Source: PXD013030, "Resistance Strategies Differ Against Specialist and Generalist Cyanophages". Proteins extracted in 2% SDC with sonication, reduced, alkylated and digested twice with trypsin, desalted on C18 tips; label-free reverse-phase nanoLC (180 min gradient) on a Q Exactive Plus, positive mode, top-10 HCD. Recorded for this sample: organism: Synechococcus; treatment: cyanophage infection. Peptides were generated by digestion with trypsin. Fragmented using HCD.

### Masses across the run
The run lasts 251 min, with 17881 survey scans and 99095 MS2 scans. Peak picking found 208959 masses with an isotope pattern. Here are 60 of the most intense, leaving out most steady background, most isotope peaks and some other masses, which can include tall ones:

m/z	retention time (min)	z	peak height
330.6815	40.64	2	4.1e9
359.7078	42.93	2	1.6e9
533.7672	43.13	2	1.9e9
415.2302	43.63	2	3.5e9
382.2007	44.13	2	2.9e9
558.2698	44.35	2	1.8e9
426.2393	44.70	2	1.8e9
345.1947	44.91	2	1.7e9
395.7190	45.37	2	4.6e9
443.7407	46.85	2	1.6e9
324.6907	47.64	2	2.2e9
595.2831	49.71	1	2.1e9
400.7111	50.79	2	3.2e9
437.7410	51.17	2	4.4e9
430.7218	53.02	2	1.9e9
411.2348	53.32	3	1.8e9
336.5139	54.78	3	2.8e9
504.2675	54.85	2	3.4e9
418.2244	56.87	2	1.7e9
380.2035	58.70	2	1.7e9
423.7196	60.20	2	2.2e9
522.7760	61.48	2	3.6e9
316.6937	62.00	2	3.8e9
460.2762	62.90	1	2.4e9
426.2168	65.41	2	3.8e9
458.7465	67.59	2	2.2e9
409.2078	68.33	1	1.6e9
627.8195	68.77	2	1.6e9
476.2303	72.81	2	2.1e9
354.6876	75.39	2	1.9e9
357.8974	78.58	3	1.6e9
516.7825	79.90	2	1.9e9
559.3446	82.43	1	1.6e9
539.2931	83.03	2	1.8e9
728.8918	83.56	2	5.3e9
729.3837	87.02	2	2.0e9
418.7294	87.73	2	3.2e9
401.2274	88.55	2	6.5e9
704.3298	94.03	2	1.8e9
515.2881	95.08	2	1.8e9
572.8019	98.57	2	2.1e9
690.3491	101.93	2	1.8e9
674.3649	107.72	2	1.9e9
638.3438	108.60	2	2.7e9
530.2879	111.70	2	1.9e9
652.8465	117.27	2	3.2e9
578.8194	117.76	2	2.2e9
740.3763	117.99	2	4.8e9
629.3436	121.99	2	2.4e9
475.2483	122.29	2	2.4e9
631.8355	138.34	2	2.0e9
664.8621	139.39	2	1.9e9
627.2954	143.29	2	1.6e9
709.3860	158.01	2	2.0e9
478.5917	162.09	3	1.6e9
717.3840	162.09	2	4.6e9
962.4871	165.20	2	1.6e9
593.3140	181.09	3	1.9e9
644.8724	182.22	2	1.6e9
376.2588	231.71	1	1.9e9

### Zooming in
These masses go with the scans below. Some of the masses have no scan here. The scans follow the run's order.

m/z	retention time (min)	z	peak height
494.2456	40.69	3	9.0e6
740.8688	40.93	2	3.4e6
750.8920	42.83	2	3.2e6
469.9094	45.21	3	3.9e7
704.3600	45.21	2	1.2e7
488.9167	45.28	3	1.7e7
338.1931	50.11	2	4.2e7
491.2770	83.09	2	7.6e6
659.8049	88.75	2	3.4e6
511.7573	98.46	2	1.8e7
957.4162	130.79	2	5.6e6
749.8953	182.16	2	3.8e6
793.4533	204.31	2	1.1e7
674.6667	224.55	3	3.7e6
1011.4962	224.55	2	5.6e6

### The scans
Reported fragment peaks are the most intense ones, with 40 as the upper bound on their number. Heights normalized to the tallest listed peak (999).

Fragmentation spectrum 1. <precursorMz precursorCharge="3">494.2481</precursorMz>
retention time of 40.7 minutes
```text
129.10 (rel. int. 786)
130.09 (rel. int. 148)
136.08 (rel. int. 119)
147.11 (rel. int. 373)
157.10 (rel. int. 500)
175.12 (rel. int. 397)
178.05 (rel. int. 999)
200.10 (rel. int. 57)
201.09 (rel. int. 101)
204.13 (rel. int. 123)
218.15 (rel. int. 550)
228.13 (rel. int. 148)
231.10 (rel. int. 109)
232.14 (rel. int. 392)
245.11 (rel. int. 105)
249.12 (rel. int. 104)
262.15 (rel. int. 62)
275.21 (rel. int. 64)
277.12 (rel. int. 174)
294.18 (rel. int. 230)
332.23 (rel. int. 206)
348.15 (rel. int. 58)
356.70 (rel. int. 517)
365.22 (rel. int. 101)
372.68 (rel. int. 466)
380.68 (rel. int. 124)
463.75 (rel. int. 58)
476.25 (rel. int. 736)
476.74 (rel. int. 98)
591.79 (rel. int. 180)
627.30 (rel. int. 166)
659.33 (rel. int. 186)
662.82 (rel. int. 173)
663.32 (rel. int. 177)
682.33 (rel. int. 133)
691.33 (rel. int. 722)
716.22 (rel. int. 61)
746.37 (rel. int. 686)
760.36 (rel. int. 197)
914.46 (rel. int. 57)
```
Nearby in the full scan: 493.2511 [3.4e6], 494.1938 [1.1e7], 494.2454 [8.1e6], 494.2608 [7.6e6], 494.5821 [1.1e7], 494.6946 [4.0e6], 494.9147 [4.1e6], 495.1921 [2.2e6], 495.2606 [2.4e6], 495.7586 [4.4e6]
Fragment ions: a2 (129.10); y1-NH3 (130.09); y1 (147.11); b2 (157.10); int(GAA) (200.10); b3 (228.13); y2 (332.23); y7^2 (476.74); y9^2 (591.79); y10^2 (627.30); y11^2 (662.82); y11^2 13C (663.32); y12-H2O^2 (682.33); y12^2 (691.33)
Leading candidate: VGAATETEM(+15.99)KDK(+57.02)K
Conf.: low, 45%
Also possible: VGAATETEM(+15.99)K(+57.02)DKK [very low, 15%]; VGAATETE(+57.02)M(+15.99)KDKK [very low, 5%]; VGAATETEM(+15.99)KD(+57.02)KK [very low, 5%]
Localization is not certain.

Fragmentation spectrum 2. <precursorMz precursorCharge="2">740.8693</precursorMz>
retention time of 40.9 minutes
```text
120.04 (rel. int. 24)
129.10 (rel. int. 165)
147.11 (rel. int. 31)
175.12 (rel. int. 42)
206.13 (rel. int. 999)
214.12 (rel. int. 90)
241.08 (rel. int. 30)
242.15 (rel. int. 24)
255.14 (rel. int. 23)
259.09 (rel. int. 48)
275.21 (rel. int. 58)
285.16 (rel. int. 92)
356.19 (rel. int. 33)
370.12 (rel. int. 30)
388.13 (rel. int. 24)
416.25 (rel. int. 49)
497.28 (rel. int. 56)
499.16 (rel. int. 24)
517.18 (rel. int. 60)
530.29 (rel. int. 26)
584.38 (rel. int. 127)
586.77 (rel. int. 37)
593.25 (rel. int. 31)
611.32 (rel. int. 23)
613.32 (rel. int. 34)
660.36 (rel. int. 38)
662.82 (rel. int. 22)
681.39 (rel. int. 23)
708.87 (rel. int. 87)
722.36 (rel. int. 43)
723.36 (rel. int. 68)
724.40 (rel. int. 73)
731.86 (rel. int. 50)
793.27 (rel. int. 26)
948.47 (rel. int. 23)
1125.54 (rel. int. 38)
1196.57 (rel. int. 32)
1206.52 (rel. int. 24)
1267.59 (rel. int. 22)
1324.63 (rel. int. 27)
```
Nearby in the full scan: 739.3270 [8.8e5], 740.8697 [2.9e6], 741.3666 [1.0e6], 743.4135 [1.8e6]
Fragment ions: a1 (129.10); y1 (147.11); b2 (214.12); y2 (275.21); b3 (285.16); b4 (356.19); y12^2 (662.82); precursor-CH4SO^2 (708.87); precursor-H2O^2 (731.86); y9 (1125.54); y10 (1196.57); b11 (1206.52); y12 (1324.63)
Leading candidate: (+57.02)-VGAATETEM(+15.99)KDKK
Conf.: high, 85%

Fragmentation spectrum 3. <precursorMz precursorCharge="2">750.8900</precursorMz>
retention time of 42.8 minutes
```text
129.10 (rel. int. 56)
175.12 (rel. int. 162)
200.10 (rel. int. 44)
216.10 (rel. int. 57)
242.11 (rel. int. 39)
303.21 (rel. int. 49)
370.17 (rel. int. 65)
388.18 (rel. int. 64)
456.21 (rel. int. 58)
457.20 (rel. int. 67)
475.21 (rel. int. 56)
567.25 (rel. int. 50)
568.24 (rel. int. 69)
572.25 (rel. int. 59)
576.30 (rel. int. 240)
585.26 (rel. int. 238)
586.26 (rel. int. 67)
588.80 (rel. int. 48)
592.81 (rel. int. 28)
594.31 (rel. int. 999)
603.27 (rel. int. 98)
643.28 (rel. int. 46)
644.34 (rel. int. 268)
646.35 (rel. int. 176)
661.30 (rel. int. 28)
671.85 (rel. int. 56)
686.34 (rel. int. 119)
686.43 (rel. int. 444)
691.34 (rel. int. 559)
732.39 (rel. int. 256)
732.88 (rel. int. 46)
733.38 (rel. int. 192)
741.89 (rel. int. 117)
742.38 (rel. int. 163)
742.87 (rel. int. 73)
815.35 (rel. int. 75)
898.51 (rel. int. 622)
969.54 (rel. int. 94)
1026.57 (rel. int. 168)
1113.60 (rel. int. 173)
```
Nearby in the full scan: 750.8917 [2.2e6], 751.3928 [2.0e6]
Fragment ions: y1 (175.12); int(QS) (216.10); b3-H2O (242.11); y2 (303.21); b4-H2O (370.17); b4 (388.18); b5-H2O (457.20); b5 (475.21); b7-H2O (585.26); b7 (603.27); y12^2 (671.85); y5 (686.43); precursor-H2O^2 (741.89); precursor-NH3^2 (742.38); b9 (815.35); y7 (898.51); y8 (969.54); y9 (1026.57); y10 (1113.60)
Leading candidate: TGTQSGAPDPTK(+57.02)KR
Conf.: moderate, 65%
Also possible: TGTQSGAPDPTKK(+57.02)R [very low, 5%]
Localization is not certain.

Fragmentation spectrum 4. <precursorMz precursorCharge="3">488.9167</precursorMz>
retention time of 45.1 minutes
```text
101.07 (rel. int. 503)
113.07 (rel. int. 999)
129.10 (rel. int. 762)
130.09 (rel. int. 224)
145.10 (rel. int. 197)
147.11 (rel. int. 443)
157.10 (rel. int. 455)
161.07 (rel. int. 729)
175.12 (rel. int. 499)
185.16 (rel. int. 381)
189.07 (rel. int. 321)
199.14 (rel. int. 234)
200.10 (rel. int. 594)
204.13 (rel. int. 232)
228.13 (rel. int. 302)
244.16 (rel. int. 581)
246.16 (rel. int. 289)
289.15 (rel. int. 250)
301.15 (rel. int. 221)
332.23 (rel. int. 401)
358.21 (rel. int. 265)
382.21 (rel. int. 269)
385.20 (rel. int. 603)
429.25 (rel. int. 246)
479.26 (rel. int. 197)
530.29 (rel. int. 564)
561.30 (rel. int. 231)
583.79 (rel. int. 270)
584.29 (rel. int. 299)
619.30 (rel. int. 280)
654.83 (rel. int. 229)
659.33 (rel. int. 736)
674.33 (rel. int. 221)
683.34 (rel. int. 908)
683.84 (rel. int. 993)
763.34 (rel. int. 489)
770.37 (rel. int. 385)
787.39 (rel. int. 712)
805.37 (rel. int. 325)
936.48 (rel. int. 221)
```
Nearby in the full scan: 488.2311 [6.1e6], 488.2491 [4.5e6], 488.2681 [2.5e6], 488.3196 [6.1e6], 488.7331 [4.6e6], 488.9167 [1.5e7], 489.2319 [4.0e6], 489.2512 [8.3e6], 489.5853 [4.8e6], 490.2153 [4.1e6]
Fragment ions: a2 (129.10); y1-NH3 (130.09); y1 (147.11); b2 (157.10); int(GAA) (200.10); b3 (228.13); int(GAAT) (301.15); y2 (332.23); b5-H2O (382.21); y3-H2O (429.25); y9^2 (583.79); y9^2 13C (584.29); y10^2 (619.30); y11^2 (654.83); y12-H2O^2 (674.33); y12^2 (683.34); y12^2 13C (683.84); y7 (936.48)
Leading candidate: VGAATETEMKDK(+57.02)K
Conf.: moderate, 65%

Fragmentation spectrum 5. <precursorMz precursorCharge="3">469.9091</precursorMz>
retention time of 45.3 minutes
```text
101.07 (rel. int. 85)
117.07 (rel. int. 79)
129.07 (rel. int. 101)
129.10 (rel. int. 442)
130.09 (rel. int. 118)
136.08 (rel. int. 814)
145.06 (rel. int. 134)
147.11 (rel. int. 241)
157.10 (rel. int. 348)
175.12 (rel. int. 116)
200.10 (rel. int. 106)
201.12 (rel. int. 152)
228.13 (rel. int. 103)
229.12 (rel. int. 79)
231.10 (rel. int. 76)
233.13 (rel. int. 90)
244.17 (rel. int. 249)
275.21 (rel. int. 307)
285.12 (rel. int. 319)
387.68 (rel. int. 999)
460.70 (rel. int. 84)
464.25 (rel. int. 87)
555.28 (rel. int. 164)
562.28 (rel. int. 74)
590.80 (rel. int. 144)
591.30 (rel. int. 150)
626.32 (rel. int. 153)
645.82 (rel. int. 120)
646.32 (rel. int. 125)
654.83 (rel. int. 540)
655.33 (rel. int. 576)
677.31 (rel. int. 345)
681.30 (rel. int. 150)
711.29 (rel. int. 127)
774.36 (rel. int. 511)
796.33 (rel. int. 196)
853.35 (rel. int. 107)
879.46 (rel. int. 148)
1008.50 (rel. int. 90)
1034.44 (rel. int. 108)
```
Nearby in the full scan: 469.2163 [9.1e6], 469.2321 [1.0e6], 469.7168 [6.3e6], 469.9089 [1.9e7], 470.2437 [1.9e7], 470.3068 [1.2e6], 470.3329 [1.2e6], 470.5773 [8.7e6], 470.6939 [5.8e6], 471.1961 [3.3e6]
Against scan 2, the neutral mass is about 73.02 Da lighter. Shared peaks include that scan's y1 and y2. Shifted by that mass, divided by the ion's charge: that scan's y12^2 to 626.32 (y11^2 here).
Fragment ions: a2 (129.10); y1-NH3 (130.09); y1 (147.11); b2 (157.10); int(GAA) (200.10); b3 (228.13); y2 (275.21); y9^2 (555.28); y10^2 (590.80); y10^2 13C (591.30); y11^2 (626.32); y12-H2O^2 (645.82); y12-H2O^2 13C (646.32); y12^2 (654.83); y12^2 13C (655.33); y7 (879.46); y8 (1008.50)
Leading candidate: VGAATETEMKDKK
Conf.: very high, 99%

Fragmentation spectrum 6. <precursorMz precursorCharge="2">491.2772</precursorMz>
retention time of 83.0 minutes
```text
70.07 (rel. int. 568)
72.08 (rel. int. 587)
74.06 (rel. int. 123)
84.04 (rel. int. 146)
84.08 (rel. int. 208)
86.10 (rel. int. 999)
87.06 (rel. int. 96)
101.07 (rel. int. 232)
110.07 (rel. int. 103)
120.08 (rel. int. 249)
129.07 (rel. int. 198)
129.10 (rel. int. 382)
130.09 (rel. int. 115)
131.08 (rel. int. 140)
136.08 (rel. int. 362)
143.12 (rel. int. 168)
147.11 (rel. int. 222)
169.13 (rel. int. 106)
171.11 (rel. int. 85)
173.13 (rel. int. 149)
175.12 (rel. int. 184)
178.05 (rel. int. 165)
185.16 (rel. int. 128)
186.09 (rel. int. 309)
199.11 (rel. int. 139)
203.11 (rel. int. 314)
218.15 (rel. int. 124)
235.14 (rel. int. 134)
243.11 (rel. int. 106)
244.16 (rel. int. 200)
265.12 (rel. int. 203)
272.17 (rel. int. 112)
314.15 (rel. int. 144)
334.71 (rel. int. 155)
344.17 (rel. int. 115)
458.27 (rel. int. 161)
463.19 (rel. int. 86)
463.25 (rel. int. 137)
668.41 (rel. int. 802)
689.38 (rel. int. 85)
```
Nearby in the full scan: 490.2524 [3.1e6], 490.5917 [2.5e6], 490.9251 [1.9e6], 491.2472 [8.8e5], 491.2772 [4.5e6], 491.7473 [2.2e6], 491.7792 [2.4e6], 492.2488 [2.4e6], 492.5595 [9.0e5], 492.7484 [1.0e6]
Fragment ions: imm. P (70.07); imm. V (72.08); imm. Q-NH3 (84.04); imm. L/I (86.10); a2 (101.07); b2 (129.07); y1 (175.12); b3 (186.09); int(GGQ) (243.11); y2 (272.17); b4 (314.15); y6^2 (334.71); y4 (458.27); y6 (668.41)
Leading candidate: AGGQPISVPR
Conf.: very high, 99%

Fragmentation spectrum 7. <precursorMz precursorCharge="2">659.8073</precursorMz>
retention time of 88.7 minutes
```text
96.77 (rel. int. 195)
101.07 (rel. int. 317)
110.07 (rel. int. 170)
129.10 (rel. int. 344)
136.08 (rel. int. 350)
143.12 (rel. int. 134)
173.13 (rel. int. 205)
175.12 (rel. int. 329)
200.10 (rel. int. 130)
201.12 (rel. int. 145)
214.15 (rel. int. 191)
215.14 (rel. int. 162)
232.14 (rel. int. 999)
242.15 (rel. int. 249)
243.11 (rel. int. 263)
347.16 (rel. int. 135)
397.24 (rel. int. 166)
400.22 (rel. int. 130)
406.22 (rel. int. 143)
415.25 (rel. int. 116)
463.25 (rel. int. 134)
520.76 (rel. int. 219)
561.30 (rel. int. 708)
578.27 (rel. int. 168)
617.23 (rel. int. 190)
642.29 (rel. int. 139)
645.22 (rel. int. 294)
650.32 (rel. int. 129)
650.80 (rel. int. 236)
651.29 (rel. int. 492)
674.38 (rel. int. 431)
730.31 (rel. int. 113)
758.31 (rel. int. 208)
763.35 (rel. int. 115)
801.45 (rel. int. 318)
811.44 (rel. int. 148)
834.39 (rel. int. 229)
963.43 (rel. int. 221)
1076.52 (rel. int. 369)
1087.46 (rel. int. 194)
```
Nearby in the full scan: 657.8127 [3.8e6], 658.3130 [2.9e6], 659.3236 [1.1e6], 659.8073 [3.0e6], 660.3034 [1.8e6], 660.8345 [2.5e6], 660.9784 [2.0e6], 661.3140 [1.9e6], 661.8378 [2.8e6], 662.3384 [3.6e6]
Fragment ions: imm. H (110.07); imm. Y (136.08); y1 (175.12); int(IT) (215.14); y2 (232.14); y3 (347.16); y7^2 (406.22); y8^2 (463.25); y9^2 (520.76); y5 (561.30); y10^2 (578.27); a5 (617.23); b5 (645.22); precursor-H2O^2 (650.80); precursor-NH3^2 (651.29); y6 (674.38); a6 (730.31); b6 (758.31); y7 (811.44); b9 (1087.46)
Leading candidate: YDDNHITIDGR
Conf.: very high, 99%

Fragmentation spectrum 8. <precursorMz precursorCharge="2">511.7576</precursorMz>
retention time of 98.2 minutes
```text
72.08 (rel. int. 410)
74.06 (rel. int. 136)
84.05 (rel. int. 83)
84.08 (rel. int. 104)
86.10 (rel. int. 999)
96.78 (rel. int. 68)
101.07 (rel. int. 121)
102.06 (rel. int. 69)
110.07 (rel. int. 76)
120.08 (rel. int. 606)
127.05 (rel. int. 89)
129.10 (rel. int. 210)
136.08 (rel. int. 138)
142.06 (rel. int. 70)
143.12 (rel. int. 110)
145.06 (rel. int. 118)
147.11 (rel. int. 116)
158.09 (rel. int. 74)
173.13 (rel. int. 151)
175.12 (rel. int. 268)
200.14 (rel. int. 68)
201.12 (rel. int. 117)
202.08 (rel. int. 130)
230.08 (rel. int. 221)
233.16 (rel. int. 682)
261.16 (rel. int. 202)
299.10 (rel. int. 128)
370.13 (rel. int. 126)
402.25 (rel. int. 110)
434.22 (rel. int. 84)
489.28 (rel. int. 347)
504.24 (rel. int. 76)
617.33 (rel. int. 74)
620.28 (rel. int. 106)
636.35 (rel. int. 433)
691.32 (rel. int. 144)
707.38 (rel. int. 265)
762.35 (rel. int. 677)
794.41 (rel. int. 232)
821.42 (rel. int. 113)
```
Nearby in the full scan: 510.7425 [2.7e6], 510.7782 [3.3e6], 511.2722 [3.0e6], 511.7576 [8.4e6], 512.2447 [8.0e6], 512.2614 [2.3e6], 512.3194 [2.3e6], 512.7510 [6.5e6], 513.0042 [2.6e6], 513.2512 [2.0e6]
Fragment ions: imm. V (72.08); imm. L/I (86.10); imm. F (120.08); y1-NH3 (158.09); y1 (175.12); a2 (233.16); b2 (261.16); y3 (434.22); y5 (620.28); y6 (691.32); y7 (762.35)
Leading candidate: FIAAADVC(+57.02)R
Conf.: very high, 99%

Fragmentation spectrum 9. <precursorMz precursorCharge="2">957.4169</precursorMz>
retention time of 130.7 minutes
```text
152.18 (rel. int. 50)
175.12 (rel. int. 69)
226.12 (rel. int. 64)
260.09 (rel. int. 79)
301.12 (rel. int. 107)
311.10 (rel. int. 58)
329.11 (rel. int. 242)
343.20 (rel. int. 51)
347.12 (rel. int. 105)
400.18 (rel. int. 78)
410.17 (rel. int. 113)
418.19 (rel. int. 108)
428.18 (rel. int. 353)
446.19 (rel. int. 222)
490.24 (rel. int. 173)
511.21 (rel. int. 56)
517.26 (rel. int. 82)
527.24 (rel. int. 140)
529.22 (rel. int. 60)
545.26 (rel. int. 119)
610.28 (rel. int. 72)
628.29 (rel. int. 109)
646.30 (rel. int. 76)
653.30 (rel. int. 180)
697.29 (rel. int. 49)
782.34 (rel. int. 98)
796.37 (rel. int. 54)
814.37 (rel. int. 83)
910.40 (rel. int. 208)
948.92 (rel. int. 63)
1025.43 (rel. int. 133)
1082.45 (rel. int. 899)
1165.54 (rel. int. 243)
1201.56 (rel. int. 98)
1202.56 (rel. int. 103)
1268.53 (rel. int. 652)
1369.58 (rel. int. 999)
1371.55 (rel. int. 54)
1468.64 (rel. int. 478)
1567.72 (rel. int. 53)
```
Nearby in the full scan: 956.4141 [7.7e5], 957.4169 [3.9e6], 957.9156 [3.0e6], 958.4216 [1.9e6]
Fragment ions: y1 (175.12); b3 (260.09); b4-H2O (329.11); int(GSVV) (343.20); b4 (347.12); a5 (418.19); b5-H2O (428.18); b5 (446.19); y5 (490.24); a6 (517.26); b6-H2O (527.24); b6 (545.26); b7-H2O (628.29); b7 (646.30); y6 (653.30); y7 (782.34); b8-H2O (814.37); y8 (910.40); y9 (1025.43); y10 (1082.45); y11 (1268.53); y12 (1369.58); y13 (1468.64); y14 (1567.72)
Leading candidate: SDGSVVTWGDQEYGGNSR
Conf.: very high, 99%

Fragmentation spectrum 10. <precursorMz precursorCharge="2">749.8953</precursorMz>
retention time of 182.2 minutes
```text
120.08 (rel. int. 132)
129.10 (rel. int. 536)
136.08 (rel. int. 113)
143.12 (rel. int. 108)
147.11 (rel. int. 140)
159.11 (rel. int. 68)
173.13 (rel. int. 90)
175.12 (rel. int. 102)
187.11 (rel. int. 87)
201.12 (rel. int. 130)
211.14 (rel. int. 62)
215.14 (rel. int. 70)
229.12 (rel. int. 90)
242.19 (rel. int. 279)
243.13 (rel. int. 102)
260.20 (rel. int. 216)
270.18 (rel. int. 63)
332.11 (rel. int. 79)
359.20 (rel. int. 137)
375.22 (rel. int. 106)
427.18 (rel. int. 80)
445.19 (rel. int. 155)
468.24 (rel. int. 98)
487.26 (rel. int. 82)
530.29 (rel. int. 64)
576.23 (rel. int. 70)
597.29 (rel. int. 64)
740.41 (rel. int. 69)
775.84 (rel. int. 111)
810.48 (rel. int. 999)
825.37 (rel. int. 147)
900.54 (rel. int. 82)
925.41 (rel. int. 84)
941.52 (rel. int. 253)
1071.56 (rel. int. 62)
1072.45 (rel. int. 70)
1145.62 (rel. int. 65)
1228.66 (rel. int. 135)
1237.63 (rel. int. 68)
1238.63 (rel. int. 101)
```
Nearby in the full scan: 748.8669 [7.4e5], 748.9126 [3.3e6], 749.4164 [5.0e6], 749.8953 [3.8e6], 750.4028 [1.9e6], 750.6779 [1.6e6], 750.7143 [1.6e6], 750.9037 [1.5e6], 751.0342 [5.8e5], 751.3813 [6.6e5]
Fragment ions: a2 (173.13); y1 (175.12); b2 (201.12); int(SED) (332.11); y3 (359.20); b4-H2O (427.18); b4 (445.19); y4 (487.26); y7 (810.48); y8 (941.52)
Leading candidate: LSEDLMPLLQPSR
Conf.: high, 90%

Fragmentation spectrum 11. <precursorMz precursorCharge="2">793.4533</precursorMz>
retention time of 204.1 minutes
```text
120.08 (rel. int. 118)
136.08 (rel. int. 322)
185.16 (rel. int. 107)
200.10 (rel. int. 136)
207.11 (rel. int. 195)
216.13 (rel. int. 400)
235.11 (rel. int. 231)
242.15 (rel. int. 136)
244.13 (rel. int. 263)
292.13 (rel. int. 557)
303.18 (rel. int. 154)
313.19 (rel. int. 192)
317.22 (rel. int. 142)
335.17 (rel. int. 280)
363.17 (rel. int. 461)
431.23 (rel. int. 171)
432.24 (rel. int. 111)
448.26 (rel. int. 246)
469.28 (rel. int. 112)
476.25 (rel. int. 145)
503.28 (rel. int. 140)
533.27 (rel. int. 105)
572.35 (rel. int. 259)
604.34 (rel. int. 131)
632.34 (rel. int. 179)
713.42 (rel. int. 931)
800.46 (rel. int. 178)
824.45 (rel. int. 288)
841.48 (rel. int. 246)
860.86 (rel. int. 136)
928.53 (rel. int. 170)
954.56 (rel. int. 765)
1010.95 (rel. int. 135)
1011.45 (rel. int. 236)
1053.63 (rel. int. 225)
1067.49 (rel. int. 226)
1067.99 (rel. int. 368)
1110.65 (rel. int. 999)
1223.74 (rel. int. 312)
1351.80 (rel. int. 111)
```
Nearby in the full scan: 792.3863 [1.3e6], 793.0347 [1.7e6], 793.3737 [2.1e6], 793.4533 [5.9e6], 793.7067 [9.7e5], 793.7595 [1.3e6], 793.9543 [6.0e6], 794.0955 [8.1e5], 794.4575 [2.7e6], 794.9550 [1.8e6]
Fragment ions: imm. Y (136.08); int(AGA) (200.10); a2 (207.11); b2 (235.11); int(LQ) (242.15); b3 (292.13); int(AGAL) (313.19); y3 (317.22); a4 (335.17); b4 (363.17); y4 (432.24); a5 (448.26); b5 (476.25); y5 (503.28); b6 (533.27); a7 (604.34); b7 (632.34); y7 (713.42); y8-NH3 (824.45); y8 (841.48); y9 (954.56); y10 (1053.63); y11 (1110.65); y12 (1223.74); y14 (1351.80)
Leading candidate: YAGALGVLQPLADGLK
Conf.: very high, 99%

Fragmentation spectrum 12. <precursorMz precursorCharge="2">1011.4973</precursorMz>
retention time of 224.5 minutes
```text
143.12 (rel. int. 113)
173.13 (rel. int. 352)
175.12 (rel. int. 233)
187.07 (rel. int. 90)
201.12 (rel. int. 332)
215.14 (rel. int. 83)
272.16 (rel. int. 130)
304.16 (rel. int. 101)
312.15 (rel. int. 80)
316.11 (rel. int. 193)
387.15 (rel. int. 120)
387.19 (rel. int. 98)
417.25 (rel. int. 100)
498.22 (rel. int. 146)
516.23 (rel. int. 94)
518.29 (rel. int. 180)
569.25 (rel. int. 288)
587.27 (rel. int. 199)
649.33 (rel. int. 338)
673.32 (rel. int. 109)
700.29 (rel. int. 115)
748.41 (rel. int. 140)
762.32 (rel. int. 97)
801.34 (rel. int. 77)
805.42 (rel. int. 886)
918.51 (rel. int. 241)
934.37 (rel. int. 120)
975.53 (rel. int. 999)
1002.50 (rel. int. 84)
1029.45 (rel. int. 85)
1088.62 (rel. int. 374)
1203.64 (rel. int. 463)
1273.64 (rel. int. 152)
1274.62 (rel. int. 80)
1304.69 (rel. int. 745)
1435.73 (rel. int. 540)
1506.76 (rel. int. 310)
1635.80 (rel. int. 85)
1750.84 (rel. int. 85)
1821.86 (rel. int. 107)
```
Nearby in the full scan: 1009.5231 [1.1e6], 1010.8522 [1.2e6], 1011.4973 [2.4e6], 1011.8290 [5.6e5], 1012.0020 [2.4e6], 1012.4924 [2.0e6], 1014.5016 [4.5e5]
Fragment ions: a2 (173.13); y1 (175.12); int(AD) (187.07); b2 (201.12); int(TL) (215.14); b3 (272.16); y2 (304.16); int(ADE) (316.11); int(ADEA) (387.15); b4 (387.19); y3 (417.25); b5-H2O (498.22); b5 (516.23); y4 (518.29); b6-H2O (569.25); b6 (587.27); y5 (649.33); b7-H2O (700.29); y6 (748.41); b8-H2O (801.34); y7 (805.42); y8 (918.51); b9 (934.37); y9 (975.53); precursor-H2O^2 (1002.50); b10-H2O (1029.45); y10 (1088.62); y11 (1203.64); y12 (1304.69); y13 (1435.73); y14 (1506.76); y15 (1635.80); y16 (1750.84); y17 (1821.86)
Leading candidate: TVADEAMTDLGIGVMTLER
Conf.: very high, 99%

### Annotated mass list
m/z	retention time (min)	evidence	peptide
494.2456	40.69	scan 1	VGAATETEM(+15.99)KDK(+57.02)K (only a guess)
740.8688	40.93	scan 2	(+57.02)-VGAATETEM(+15.99)KDKK
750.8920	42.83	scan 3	TGTQSGAPDPTK(+57.02)KR (uncertain)
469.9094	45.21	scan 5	VGAATETEMKDKK
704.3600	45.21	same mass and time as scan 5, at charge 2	VGAATETEMKDKK
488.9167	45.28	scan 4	VGAATETEMKDK(+57.02)K (uncertain)
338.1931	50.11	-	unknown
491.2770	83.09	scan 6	AGGQPISVPR
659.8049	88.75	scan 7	YDDNHITIDGR
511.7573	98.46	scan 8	FIAAADVC(+57.02)R
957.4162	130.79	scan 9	SDGSVVTWGDQEYGGNSR
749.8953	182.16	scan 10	LSEDLMPLLQPSR
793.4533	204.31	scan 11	YAGALGVLQPLADGLK
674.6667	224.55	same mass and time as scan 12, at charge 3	TVADEAMTDLGIGVMTLER
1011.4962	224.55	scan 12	TVADEAMTDLGIGVMTLER